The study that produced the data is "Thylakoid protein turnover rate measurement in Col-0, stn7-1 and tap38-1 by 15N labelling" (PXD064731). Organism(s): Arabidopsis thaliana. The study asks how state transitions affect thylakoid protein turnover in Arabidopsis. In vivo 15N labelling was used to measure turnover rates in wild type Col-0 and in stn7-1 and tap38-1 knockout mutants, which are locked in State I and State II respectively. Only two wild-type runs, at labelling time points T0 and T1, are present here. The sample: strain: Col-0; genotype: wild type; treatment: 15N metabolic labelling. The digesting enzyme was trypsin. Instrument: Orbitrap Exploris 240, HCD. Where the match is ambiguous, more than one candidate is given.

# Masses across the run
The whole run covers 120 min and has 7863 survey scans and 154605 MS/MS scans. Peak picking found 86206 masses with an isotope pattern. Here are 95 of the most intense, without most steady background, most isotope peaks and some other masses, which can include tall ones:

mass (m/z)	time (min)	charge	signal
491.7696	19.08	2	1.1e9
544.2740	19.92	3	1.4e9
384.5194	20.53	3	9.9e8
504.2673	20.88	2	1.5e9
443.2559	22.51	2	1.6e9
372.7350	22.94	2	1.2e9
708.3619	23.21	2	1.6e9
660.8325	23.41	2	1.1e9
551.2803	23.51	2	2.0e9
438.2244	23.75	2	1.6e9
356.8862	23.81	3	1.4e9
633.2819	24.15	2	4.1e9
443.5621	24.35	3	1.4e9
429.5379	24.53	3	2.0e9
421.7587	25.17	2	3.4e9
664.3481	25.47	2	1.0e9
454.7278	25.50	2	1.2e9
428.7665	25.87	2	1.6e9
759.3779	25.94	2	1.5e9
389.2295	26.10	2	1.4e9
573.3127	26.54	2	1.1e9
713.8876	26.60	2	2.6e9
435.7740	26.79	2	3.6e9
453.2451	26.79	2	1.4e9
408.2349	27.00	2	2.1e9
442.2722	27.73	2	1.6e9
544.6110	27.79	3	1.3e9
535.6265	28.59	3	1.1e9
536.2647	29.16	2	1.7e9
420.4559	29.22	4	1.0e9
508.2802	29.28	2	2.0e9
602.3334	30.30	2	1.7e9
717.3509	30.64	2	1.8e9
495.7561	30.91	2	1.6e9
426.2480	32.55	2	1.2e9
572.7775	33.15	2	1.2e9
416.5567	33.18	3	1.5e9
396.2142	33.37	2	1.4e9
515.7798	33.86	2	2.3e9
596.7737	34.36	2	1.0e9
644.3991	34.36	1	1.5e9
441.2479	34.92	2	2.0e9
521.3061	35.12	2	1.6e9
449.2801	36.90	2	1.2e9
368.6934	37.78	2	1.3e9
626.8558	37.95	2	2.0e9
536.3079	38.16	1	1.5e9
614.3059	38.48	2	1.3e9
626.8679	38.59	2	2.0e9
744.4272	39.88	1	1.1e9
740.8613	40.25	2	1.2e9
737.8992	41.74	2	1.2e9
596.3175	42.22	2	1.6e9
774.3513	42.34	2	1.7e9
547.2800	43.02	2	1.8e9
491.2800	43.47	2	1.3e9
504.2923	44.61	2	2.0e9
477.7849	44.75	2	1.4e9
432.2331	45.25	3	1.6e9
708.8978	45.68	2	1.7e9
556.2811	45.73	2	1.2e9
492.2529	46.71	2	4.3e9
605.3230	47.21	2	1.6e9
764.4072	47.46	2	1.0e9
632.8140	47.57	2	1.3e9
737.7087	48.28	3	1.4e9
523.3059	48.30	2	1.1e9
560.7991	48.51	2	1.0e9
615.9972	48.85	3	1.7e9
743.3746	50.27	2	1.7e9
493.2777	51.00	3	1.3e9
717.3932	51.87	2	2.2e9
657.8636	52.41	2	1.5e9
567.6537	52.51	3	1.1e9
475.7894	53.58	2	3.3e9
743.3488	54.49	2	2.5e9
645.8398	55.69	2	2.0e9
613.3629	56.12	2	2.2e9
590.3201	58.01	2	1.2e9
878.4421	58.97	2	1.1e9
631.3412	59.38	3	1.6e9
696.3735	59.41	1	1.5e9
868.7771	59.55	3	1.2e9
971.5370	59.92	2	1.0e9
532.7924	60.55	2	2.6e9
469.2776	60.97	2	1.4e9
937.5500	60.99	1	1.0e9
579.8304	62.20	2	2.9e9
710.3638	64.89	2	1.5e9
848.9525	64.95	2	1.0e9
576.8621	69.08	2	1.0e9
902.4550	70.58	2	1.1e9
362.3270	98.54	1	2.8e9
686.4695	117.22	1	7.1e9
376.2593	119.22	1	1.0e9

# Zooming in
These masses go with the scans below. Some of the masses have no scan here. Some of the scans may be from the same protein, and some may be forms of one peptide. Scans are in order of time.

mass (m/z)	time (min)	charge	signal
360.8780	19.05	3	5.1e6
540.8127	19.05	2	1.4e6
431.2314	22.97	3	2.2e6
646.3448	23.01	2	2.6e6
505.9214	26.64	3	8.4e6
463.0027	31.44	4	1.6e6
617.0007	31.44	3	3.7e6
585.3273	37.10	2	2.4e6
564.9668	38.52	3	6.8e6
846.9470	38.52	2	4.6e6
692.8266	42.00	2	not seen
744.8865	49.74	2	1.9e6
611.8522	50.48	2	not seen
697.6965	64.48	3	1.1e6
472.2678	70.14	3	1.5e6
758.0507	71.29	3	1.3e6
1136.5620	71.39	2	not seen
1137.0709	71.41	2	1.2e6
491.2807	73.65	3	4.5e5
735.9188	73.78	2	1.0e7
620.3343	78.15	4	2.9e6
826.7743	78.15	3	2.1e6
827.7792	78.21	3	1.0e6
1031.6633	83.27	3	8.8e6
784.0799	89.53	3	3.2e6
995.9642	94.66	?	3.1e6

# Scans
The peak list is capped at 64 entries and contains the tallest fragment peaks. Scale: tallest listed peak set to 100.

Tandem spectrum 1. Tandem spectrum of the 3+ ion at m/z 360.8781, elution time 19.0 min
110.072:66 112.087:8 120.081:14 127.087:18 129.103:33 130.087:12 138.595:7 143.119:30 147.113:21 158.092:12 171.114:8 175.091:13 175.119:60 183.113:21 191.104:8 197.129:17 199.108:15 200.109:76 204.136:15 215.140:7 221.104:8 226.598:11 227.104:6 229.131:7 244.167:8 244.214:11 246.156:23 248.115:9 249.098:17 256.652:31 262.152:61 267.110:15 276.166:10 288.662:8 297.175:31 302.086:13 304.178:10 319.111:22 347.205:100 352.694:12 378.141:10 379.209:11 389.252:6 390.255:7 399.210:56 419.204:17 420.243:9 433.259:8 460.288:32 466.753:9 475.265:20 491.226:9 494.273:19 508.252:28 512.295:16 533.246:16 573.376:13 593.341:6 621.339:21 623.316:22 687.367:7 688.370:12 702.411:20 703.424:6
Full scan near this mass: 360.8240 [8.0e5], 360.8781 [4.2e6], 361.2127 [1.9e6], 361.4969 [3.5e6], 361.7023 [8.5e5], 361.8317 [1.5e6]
Sequence: LQHELITAR (confidence 99%)
Protein: Peroxisomal and mitochondrial division factor 2 (PMD2, Q9SHJ6)
What each peak is: imm H 110.072, imm R-NH3 112.087, y1-NH3 158.092, y1 175.119, y2-NH3 229.131, y2 246.156, y3 347.205, b3 379.209, y7²⁺ 420.243, y4 460.288, y8-H2O²⁺ 475.265, b4-NH3 491.226, b4 508.252, y5 573.376, a5 593.341, b5 621.339, y6 702.411

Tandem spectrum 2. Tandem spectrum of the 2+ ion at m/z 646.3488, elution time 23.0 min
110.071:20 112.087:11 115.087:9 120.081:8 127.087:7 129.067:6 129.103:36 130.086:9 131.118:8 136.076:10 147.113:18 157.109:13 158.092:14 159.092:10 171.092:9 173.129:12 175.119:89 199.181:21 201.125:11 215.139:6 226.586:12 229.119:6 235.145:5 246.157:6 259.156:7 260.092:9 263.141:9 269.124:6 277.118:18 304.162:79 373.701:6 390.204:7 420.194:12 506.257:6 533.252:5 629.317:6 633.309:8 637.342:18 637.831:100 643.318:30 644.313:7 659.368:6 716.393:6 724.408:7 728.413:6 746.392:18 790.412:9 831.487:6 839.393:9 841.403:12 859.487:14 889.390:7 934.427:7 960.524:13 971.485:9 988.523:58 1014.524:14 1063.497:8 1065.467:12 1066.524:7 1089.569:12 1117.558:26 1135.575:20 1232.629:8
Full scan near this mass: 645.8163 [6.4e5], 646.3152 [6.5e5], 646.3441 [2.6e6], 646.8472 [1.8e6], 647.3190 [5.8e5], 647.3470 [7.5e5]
Sequence: RFNQLSIEER (confidence 99%)
Protein: FLUCTUATING-LIGHT-ACCLIMATION protein 1, chloroplastic (FLAP1, Q8RWI0)
What each peak is: imm R-NH3 112.087, imm F 120.081, y1-H2O 157.109, y1-NH3 158.092, internal LS-CO 173.129, y1 175.119, internal LS 201.125, y2 304.162, b6²⁺ 373.701, y5 633.309, precursor-H2O²⁺ 637.342, precursor-NH3²⁺ 637.831, b5 659.368, b6 746.392, a7 831.487, b7 859.487, a8 960.524, b8-NH3 971.485, b8 988.523, a9 1089.569, b9 1117.558, y9 1135.575

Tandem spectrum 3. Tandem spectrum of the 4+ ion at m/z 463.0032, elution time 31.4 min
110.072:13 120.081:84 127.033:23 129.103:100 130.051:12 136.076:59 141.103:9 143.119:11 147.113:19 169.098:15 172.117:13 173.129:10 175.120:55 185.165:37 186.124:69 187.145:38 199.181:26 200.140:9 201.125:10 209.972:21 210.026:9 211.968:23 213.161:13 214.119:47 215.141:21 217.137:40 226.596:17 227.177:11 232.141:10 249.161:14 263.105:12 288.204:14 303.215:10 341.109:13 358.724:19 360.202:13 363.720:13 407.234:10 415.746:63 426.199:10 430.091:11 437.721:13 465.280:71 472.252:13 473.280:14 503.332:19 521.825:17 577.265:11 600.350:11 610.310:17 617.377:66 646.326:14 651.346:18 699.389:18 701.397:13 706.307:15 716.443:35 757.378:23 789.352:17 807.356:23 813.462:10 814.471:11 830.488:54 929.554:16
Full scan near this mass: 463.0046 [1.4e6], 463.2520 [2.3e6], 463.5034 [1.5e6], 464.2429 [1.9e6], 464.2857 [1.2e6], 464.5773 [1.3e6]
Sequence: GKFDEETLVNVNSIKR (confidence 99%)
Protein: FLUCTUATING-LIGHT-ACCLIMATION protein 1, chloroplastic (FLAP1, Q8RWI0)
What each peak is: imm F 120.081, b2-NH3 169.098, internal SI-CO 173.129, y1 175.120, internal LV-CO 185.165, b2 186.124, internal TL-CO 187.145, y3-NH3²⁺ 200.140, internal SI 201.125, internal LV 213.161, internal VN 214.119, internal TL 215.141, internal FD 263.105, y2 303.215, y6²⁺ 358.724, y7-NH3²⁺ 407.234, y7²⁺ 415.746, y8²⁺ 465.280, y4 503.332, y9²⁺ 521.825, b5 577.265, y5-NH3 600.350, y5 617.377, y12²⁺ 701.397, b6 706.307, y6 716.443, b7-H2O 789.352, b7 807.356, y7-NH3 813.462, y7 830.488, y8 929.554

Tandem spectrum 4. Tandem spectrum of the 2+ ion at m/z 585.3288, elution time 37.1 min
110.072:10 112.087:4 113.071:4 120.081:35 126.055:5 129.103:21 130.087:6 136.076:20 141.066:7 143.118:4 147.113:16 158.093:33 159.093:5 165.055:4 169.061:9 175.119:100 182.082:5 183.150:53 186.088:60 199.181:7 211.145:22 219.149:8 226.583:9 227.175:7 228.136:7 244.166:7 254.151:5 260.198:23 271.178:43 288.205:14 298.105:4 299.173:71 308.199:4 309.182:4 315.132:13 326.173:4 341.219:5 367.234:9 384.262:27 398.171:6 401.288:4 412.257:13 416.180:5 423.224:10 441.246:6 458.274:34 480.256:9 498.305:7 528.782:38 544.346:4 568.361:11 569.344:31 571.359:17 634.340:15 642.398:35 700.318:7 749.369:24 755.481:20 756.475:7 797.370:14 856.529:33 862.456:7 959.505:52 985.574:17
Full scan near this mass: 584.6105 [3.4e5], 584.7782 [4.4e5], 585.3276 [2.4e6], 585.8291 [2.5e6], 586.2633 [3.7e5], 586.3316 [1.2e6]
Sequence: LPPIN(+0.98)GTTDLK (confidence 99%)
Protein: FLUCTUATING-LIGHT-ACCLIMATION protein 1, chloroplastic (FLAP1, Q8RWI0)
What each peak is: y1-H2O 129.103, y1-NH3 130.087, y1 147.113, a2 183.150, b2 211.145, y2 260.198, b3 308.199, internal PIN(+0.98) 326.173, internal PPIN(+0.98) 423.224, y9²⁺ 480.256, y10²⁺ 528.782, y6 634.340, y7 749.369, y8 862.456, y9 959.505

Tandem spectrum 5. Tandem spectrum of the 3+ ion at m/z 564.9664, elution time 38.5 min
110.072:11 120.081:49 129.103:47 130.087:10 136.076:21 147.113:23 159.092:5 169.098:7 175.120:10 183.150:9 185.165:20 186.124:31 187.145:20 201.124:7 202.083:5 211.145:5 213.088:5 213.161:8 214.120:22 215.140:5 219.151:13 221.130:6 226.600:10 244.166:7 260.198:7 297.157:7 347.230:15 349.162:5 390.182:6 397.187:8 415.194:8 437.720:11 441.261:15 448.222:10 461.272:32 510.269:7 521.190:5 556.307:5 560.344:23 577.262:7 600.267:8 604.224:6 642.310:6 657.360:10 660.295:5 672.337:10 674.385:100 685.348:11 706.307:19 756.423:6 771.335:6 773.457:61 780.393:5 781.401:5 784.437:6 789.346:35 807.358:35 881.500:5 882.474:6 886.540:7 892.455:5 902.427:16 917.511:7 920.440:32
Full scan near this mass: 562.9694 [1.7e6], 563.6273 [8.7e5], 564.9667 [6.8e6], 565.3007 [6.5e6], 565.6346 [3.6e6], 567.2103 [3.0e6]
Compared with scan 3, this peptide measures about 156.11 Da lighter. Recurring here: that scan's b2, b5, b6 and b7. Moved by the same mass: that scan's y2 to 147.113 (y1 here), y4 to 347.230 (y3 here), y5 to 461.272 (y4 here), y6 to 560.344 (y5 here), y7 to 674.385 (y6 here).
Sequence: GKFDEETLVNVNSIK (confidence 99%)
Protein: FLUCTUATING-LIGHT-ACCLIMATION protein 1, chloroplastic (FLAP1, Q8RWI0)
What each peak is: imm F 120.081, y1-H2O 129.103, y1-NH3 130.087, y1 147.113, b2-NH3 169.098, internal LV-CO 185.165, b2 186.124, internal TL-CO 187.145, internal SI 201.124, internal NS 202.083, internal LV 213.161, internal VN 214.120, internal TL 215.140, y2 260.198, y3 347.230, internal NVNS 415.194, b4 448.222, y4 461.272, internal FDEE 521.190, y5 560.344, b5 577.262, y6-NH3 657.360, y12-NH3²⁺ 672.337, y6 674.385, b6 706.307, y7-NH3 756.423, y7 773.457, b7-H2O 789.346, b7 807.358, y8 886.540, b8-H2O 902.427, b8 920.440

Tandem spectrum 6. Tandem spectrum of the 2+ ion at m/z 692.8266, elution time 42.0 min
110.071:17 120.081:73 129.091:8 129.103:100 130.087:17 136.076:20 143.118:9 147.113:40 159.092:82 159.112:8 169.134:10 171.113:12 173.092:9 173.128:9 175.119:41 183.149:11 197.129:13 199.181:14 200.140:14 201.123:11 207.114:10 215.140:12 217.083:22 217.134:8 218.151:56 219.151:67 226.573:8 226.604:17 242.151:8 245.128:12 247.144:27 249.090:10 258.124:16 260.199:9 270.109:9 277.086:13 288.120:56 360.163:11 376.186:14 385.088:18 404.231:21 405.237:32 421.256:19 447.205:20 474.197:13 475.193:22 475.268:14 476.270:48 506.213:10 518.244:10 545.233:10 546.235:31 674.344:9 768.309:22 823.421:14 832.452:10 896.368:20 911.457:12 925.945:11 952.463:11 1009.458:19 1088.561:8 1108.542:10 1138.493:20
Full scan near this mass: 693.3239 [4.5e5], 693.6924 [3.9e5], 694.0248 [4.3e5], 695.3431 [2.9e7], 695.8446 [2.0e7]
Sequence: FVELQFDNC(+57.02)GR (confidence 99%)
Protein: Myosin-17 (XI-K, F4K5J1)
What each peak is: imm F 120.081, y1 175.119, a2 219.151, b2 247.144, b3 376.186, y4 506.213, y6 768.309, y7 896.368, y8 1009.458, y9 1138.493

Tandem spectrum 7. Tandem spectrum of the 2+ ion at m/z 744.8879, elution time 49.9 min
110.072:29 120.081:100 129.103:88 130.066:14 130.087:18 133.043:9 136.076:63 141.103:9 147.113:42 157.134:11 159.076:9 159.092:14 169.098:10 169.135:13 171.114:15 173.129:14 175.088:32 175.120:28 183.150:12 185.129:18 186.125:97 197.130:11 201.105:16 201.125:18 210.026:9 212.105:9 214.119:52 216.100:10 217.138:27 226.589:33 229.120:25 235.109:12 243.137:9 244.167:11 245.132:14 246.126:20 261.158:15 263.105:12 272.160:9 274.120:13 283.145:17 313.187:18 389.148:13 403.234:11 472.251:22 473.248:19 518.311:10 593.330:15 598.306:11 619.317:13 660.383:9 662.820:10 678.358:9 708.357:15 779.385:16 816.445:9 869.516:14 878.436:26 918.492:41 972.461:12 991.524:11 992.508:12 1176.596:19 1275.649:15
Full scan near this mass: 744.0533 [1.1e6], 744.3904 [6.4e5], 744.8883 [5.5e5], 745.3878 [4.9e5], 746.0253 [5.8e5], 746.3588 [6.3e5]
Sequence: NVVEEPLN(+0.98)GIEFK (confidence 99%)
Protein: Peroxisomal and mitochondrial division factor 2 (PMD2, Q9SHJ6)
What each peak is: imm F 120.081, y1-H2O 129.103, y1-NH3 130.087, y1 147.113, a2 186.125, b2 214.119, b3 313.187, y5 593.330, y6 708.357, b8-H2O 878.436, y8 918.492, y11 1275.649

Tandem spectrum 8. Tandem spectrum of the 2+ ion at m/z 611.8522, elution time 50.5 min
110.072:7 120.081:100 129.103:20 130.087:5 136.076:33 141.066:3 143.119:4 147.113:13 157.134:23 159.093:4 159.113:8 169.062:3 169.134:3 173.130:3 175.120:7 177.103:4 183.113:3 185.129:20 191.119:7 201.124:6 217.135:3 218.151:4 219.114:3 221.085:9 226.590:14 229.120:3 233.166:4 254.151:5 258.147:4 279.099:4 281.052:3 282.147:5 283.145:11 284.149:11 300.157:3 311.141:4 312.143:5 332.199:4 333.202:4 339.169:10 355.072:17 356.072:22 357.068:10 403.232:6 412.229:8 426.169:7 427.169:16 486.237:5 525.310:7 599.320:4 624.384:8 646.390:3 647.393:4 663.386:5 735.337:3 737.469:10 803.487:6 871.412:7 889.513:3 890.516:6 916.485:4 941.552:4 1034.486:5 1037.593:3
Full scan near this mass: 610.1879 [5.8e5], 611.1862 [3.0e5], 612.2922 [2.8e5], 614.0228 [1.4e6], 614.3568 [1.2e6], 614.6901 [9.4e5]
Sequence: (-17.03)-QAVGFLVIHQK (confidence 99%)
Protein: Myosin-17 (XI-K, F4K5J1) (or a close relative)
What each peak is: imm H 110.072, imm F 120.081, y1-H2O 129.103, y1-NH3 130.087, y1 147.113, a3 254.151, y2-NH3 258.147, b3 282.147, b4 339.169, y3 412.229, b5 486.237, y4 525.310, b6 599.320, y5 624.384, y6 737.469, y8 941.552

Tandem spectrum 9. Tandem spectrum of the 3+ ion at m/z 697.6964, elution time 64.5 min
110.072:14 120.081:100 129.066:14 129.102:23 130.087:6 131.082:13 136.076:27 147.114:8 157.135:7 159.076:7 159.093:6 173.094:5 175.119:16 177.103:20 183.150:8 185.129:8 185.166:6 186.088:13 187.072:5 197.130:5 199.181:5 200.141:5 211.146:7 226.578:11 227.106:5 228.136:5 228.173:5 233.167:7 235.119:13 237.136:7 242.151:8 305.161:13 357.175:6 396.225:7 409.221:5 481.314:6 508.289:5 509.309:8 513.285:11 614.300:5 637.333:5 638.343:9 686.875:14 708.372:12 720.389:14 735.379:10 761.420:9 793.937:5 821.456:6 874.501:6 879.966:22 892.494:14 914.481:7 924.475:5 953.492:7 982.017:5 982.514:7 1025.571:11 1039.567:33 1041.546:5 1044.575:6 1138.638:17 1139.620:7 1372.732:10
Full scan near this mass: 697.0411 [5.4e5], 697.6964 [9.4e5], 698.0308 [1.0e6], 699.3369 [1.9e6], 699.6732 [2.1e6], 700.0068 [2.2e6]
Sequence: GAGFGELSPHVFAIAEVAYR (confidence 99%)
Protein: Myosin-17 (XI-K, F4K5J1)
What each peak is: imm H 110.072, imm F 120.081, b2 129.066, imm Y 136.076, internal AI-CO 157.135, internal GE-CO 159.076, y1 175.119, internal AI 185.129, b3 186.088, internal GE 187.072, internal PH 235.119, internal HV 237.136, y3 409.221, y4 508.289, b7-H2O 614.300, y5 637.333, y11²⁺ 638.343, y12²⁺ 686.875, y6 708.372, y7 821.456, y16²⁺ 879.966, y8 892.494, y17²⁺ 953.492, y18²⁺ 982.017, y18²⁺ 13C 982.514, y9 1039.567, y10 1138.638, y12 1372.732

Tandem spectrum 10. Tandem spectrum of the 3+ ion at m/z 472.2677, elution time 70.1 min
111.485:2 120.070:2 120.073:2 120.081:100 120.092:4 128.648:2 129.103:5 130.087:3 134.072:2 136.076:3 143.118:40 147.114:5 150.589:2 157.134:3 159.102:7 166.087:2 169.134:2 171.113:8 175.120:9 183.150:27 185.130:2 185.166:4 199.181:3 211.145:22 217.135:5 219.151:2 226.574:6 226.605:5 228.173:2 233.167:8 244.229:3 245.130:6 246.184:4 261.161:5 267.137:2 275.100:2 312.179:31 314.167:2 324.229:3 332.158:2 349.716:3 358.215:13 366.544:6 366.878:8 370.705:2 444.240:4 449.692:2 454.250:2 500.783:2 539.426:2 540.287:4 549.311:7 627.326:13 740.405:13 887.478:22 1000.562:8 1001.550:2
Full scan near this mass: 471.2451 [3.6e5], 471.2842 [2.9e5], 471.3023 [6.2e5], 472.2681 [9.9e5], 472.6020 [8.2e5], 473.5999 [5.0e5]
Sequence: GLFPLFLSLDHR (confidence 99%)
Protein: At3g27230 (At3g27230, Q9LK30)
What each peak is: imm F 120.081, a2 143.118, b2 171.113, y1 175.120, internal PL-CO 183.150, internal PL 211.145, internal FP-CO 217.135, internal LF-CO 233.167, internal FP 245.130, internal LF 261.161, y2 312.179, y5²⁺ 314.167, internal LFP 358.215, y9³⁺ 366.544, y9³⁺ 13C 366.878, y6²⁺ 370.705, y7²⁺ 444.240, y8²⁺ 500.783, y4 540.287, y9²⁺ 549.311, y5 627.326, y6 740.405, y7 887.478, y8 1000.562

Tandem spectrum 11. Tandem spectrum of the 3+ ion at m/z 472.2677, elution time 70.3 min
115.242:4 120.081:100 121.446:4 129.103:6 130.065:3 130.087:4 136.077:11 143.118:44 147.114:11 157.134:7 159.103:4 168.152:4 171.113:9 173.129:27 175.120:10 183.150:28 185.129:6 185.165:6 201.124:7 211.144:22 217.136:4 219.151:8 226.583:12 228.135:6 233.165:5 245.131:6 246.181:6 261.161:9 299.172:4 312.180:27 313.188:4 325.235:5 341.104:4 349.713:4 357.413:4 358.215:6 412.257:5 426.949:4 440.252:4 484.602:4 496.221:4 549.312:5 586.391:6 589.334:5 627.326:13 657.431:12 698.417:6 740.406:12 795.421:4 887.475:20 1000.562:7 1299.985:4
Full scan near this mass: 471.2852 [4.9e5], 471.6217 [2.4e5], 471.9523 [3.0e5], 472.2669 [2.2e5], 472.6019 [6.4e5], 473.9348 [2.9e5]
Same precursor as scan 10 and at about the same time. Recurring here: that scan's b2, y1, y2, y5, y6, y7, y8 and y9²⁺.
Sequence: GLFPLFLSLDHR (confidence 99%)
Protein: At3g27230 (At3g27230, Q9LK30)
What each peak is: imm F 120.081, a2 143.118, b2 171.113, internal LS-CO 173.129, y1 175.120, internal PL-CO 183.150, internal LS 201.124, internal PL 211.144, internal FP-CO 217.136, internal LF-CO 233.165, internal FP 245.131, internal LF 261.161, y2 312.180, internal LFP 358.215, y9²⁺ 549.312, y5 627.326, y6 740.406, y7 887.475, y8 1000.562

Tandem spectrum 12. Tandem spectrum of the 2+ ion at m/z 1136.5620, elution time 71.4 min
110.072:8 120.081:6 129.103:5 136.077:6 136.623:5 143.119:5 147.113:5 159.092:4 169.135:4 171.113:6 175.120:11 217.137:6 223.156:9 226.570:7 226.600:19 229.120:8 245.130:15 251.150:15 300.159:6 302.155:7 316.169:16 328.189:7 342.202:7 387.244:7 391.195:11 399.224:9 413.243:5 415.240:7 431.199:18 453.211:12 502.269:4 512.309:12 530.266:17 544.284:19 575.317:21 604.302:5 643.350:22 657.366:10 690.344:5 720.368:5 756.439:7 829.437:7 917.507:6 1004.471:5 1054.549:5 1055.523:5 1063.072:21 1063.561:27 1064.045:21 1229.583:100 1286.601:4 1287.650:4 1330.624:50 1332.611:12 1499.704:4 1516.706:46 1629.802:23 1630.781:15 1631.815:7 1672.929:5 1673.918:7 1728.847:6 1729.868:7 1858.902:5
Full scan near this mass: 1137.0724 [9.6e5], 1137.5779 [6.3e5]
Sequence: IMAVEVLWTPQNEADALSER (confidence 90%)
Protein: FLUCTUATING-LIGHT-ACCLIMATION protein 1, chloroplastic (FLAP1, Q8RWI0)
What each peak is: internal AV-CO 143.119, imm W 159.092, internal AV 171.113, y1 175.120, a2 217.137, internal VE 229.120, b2 245.130, internal AVE 300.159, internal MAV 302.155, b3 316.169, internal VEV 328.189, internal EVL 342.202, a4 387.244, y3 391.195, internal AVEV 399.224, b4 415.240, internal MAVE 431.199, b5 544.284, y5 575.317, b6 643.350, y6 690.344, b7 756.439, y9 1004.471, y11 1229.583, y12 1330.624, y13-NH3 1499.704, y13 1516.706, y14 1629.802, y15 1728.847

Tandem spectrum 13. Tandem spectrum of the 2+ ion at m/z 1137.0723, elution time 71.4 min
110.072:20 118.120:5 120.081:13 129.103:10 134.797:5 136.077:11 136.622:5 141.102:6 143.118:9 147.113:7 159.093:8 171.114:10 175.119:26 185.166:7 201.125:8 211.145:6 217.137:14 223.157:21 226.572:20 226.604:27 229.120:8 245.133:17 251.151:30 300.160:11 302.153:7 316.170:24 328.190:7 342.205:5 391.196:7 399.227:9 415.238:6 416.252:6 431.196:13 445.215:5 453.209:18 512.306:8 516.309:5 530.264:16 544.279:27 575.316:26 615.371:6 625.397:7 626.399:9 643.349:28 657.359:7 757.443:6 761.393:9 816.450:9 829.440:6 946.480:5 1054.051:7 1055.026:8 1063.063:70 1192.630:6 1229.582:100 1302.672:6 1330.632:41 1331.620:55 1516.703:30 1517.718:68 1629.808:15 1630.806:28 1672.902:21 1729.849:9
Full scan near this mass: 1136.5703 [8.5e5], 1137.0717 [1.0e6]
Sequence: IMAVEVLWTPQNEADALSER with an M+1 precursor (confidence 99%)
Protein: FLUCTUATING-LIGHT-ACCLIMATION protein 1, chloroplastic (FLAP1, Q8RWI0)
What each peak is: imm W 159.093, y1 175.119, a2 217.137, b2 245.133, internal MAV 302.153, b3 316.170, internal VEV 328.190, internal EVL 342.205, y3 391.196, internal AVEV 399.227, b4 415.238, internal MAVE 431.196, b5 544.279, y5 575.316, b6 643.349, y7 761.393, y11 1229.582, y12 1330.632, y13 1516.703, y13 13C 1517.718, y14 1629.808, y14 13C 1630.806

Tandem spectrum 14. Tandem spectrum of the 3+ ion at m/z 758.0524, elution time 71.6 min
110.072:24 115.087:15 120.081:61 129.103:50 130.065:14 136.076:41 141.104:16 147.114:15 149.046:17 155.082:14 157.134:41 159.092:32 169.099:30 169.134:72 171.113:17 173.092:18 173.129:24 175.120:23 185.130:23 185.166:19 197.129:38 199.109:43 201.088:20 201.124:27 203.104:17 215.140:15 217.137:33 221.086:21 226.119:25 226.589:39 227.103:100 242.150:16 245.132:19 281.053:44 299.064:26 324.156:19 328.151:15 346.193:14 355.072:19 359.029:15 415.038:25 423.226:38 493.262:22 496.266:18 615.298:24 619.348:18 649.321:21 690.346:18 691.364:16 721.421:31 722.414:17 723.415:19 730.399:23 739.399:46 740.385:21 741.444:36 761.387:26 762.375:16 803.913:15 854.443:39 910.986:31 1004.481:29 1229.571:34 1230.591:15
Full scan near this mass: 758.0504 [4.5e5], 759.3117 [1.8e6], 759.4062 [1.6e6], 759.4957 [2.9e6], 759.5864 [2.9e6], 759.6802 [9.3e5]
The same neutral mass as scan 12, at another charge and at about the same time. Shared peaks include that scan's b2, y1, y6, y9 and y11.
Sequence: IMAVEVLWTPQNEADALSER (confidence 90%)
Protein: FLUCTUATING-LIGHT-ACCLIMATION protein 1, chloroplastic (FLAP1, Q8RWI0)
What each peak is: imm W 159.092, y1 175.120, a2 217.137, b2 245.132, y11²⁺ 615.298, y6 690.346, y7 761.387, y9 1004.481, y11 1229.571

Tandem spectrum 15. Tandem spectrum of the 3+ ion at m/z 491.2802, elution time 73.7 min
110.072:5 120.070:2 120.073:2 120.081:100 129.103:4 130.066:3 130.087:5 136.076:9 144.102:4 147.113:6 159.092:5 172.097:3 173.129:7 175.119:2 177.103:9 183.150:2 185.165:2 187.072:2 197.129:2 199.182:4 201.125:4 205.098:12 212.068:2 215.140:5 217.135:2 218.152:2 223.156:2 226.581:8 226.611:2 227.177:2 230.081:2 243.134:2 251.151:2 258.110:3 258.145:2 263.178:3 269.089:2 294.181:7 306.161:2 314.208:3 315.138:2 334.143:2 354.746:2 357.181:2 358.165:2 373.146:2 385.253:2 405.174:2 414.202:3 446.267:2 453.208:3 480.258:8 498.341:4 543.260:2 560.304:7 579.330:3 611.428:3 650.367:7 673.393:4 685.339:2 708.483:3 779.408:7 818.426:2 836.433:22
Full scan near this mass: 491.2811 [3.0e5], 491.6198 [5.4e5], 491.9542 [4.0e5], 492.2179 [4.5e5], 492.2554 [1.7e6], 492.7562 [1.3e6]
Sequence: ELLEDYPLLRPL with an M+1 precursor (confidence 60%)
Protein: FLUCTUATING-LIGHT-ACCLIMATION protein 1, chloroplastic (FLAP1, Q8RWI0), if the peptide is right
What each peak is: imm Y 136.076, a2 215.140, b2 243.134, y6²⁺ 354.746, y3 385.253, y4 498.341, y5 611.428, y6 708.483

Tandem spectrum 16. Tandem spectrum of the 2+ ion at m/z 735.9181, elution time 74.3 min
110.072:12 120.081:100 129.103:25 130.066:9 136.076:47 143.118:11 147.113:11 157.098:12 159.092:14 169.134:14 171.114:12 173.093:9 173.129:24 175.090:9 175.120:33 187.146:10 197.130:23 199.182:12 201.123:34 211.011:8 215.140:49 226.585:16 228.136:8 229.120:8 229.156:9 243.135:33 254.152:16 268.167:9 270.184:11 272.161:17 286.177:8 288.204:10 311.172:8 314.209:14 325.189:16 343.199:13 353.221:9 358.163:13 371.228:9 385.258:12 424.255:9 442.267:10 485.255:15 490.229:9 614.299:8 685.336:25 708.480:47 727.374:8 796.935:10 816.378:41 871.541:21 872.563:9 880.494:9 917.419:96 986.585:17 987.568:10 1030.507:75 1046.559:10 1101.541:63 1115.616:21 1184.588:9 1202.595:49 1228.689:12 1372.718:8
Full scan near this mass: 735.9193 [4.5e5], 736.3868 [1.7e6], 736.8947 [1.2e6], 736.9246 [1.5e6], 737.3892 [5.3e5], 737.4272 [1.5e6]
Sequence: ELLEDYPLLRPL (confidence 99%)
Protein: FLUCTUATING-LIGHT-ACCLIMATION protein 1, chloroplastic (FLAP1, Q8RWI0)
What each peak is: imm Y 136.076, a2 215.140, y2 229.156, b2 243.135, internal LED 358.163, y3 385.258, y6 708.480, y7 871.541, y8 986.585, y9 1115.616, y10 1228.689

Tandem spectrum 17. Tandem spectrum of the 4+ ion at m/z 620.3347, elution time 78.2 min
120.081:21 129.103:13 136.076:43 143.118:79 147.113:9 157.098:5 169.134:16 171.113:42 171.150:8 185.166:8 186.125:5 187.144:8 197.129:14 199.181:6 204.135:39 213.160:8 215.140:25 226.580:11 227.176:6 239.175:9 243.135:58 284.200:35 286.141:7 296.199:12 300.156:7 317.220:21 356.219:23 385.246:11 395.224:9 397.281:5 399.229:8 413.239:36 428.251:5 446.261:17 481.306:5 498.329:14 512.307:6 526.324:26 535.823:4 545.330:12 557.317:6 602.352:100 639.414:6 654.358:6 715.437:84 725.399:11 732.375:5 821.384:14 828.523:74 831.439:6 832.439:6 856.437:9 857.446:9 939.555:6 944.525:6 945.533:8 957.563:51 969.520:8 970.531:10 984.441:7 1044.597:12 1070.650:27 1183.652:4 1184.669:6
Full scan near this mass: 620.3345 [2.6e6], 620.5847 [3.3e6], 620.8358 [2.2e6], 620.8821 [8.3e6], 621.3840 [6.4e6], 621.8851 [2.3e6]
Sequence: KASGFSNEYIVVTILMAAEGIHK (confidence 90%)
Protein: FLUCTUATING-LIGHT-ACCLIMATION protein 1, chloroplastic (FLAP1, Q8RWI0)
What each peak is: imm F 120.081, y1-H2O 129.103, imm Y 136.076, y1 147.113, y11³⁺ 395.224, y12³⁺ 428.251, y6 654.358, y7 725.399, b8 821.384, y8 856.437, y8 13C 857.446, y9 969.520, b9 984.441, y11 1183.652
Probably co-isolated: GILELIGVEIGK [z=2] - b2 171.113, y2 204.135, b3 284.200, y3 317.220, b4 413.239, y4 446.261, b5 526.324, y5 545.330, y6 602.352, b6 639.414, y7 715.437, y8 828.523, y9 957.563, y10 1070.650

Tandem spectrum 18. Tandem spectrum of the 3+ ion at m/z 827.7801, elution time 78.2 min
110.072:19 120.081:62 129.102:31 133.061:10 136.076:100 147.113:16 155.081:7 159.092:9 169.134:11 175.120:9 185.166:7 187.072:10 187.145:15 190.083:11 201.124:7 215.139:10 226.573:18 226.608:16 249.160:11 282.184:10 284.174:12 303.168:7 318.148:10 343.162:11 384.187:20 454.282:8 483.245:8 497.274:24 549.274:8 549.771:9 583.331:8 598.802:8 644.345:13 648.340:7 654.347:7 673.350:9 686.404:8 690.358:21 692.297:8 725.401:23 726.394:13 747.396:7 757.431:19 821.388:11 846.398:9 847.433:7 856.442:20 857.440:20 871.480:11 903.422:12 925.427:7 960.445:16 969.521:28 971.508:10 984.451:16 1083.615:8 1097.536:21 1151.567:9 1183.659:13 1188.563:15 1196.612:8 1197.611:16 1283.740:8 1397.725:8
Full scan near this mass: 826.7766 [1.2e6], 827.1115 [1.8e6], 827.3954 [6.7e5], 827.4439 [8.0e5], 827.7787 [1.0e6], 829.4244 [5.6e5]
Sequence: KASGFSNEYIVVTILMAAEGIHK with an M+3 precursor (confidence 99%)
Protein: FLUCTUATING-LIGHT-ACCLIMATION protein 1, chloroplastic (FLAP1, Q8RWI0)
What each peak is: imm H 110.072, imm F 120.081, y1-H2O 129.102, imm Y 136.076, y1 147.113, internal EG 187.072, internal TI-CO 187.145, internal VT 201.124, internal TI 215.139, y2 284.174, y4 454.282, b10²⁺ 549.274, b10²⁺ 13C 549.771, y5 583.331, b11²⁺ 598.802, b12²⁺ 648.340, b13-NH3²⁺ 690.358, y7 725.401, b8 821.388, y8 856.442, y8 13C 857.440, y9 969.521, b9 984.451, b10 1097.536, y11 1183.659, b11 1196.612, b11 13C 1197.611

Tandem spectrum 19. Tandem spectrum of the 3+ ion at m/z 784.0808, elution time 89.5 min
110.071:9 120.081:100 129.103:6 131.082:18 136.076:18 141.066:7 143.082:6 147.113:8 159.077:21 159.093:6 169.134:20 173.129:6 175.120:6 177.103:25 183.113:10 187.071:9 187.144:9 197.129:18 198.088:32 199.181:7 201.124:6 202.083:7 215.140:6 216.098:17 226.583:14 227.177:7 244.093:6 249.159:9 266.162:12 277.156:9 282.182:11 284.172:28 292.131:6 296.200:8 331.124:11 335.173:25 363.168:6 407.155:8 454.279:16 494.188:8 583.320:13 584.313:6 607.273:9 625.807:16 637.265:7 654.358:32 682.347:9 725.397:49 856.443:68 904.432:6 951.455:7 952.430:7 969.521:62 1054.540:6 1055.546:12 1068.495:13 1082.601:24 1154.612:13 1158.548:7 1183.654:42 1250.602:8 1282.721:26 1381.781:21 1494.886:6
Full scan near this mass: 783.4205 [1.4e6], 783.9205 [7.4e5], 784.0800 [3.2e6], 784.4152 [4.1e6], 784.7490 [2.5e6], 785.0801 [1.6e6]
Against scan 17, this peptide measures about 128.09 Da lighter. Shared peaks include scan 17's y1, y6, y7, y8, y9 and y11.
Sequence: ASGFSNEYIVVTILMAAEGIHK (confidence 99%)
Protein: FLUCTUATING-LIGHT-ACCLIMATION protein 1, chloroplastic (FLAP1, Q8RWI0)
What each peak is: imm H 110.071, imm F 120.081, y1-H2O 129.103, a2 131.082, imm Y 136.076, b2-H2O 141.066, internal AA 143.082, y1 147.113, b2 159.077, internal VT-CO 173.129, internal VT-H2O 183.113, internal EG 187.071, internal TI-CO 187.144, internal TI-H2O 197.129, b3-H2O 198.088, internal IL-CO 199.181, internal VT 201.124, internal SN 202.083, internal TI 215.140, b3 216.098, internal IL 227.177, internal NE 244.093, internal YI-CO 249.159, y2-H2O 266.162, internal YI 277.156, y2 284.172, internal SGF 292.131, internal SNE 331.124, a4 335.173, b4 363.168, internal NEY 407.155, y4 454.279, internal SNEY 494.188, y5 583.320, y6 654.358, y7 725.397, y8 856.443, y9 969.521, b10 1068.495, y10 1082.601, y11 1183.654, b12-H2O 1250.602, y12 1282.721, y13 1381.781, y14 1494.886

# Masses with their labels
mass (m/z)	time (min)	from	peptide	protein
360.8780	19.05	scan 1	LQHELITAR	PMD2
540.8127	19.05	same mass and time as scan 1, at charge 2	LQHELITAR	PMD2
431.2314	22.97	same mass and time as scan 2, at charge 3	RFNQLSIEER	FLAP1
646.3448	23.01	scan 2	RFNQLSIEER	FLAP1
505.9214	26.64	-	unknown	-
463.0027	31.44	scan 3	GKFDEETLVNVNSIKR	FLAP1
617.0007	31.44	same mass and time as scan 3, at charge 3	GKFDEETLVNVNSIKR	FLAP1
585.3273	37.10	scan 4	LPPIN(+0.98)GTTDLK	FLAP1
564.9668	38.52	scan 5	GKFDEETLVNVNSIK	FLAP1
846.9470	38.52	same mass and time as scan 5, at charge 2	GKFDEETLVNVNSIK	FLAP1
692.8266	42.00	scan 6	FVELQFDNC(+57.02)GR	XI-K
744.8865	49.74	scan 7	NVVEEPLN(+0.98)GIEFK	PMD2
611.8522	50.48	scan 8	(-17.03)-QAVGFLVIHQK	XI-K (or a close relative)
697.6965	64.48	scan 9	GAGFGELSPHVFAIAEVAYR	XI-K
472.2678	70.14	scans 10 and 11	GLFPLFLSLDHR	At3g27230 (Q9LK30)
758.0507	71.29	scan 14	IMAVEVLWTPQNEADALSER	FLAP1
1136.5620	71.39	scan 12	IMAVEVLWTPQNEADALSER	FLAP1
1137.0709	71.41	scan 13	IMAVEVLWTPQNEADALSER with an M+1 precursor	FLAP1
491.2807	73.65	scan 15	ELLEDYPLLRPL with an M+1 precursor (uncertain)	FLAP1, if the peptide is right
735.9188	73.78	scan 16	ELLEDYPLLRPL	FLAP1
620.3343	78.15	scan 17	KASGFSNEYIVVTILMAAEGIHK	FLAP1
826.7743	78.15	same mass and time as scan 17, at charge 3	KASGFSNEYIVVTILMAAEGIHK	FLAP1
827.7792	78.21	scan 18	KASGFSNEYIVVTILMAAEGIHK with an M+3 precursor	FLAP1
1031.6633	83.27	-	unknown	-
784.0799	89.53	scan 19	ASGFSNEYIVVTILMAAEGIHK	FLAP1
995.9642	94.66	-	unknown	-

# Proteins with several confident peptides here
- Scans 1 and 7: 2 peptides of Peroxisomal and mitochondrial division factor 2 (PMD2, Q9SHJ6). These scans cover residues 114-122 and 274-286 of its 323 residues.
- Scans 2, 3, 4, 5, 12, 13, 14, 16, 17, 18 and 19: 8 peptides of FLUCTUATING-LIGHT-ACCLIMATION protein 1, chloroplastic (FLAP1, Q8RWI0). These scans cover residues 281-306, 313-346 and 360-391 of its 391 residues. Scan 15 may belong here too.
- Scans 6, 8 and 9: 3 peptides of Myosin-17 (XI-K, F4K5J1). These scans cover residues 122-141, 218-228 and 1408-1418 of its 1531 residues. 1 of the peptides could also come from a close relative.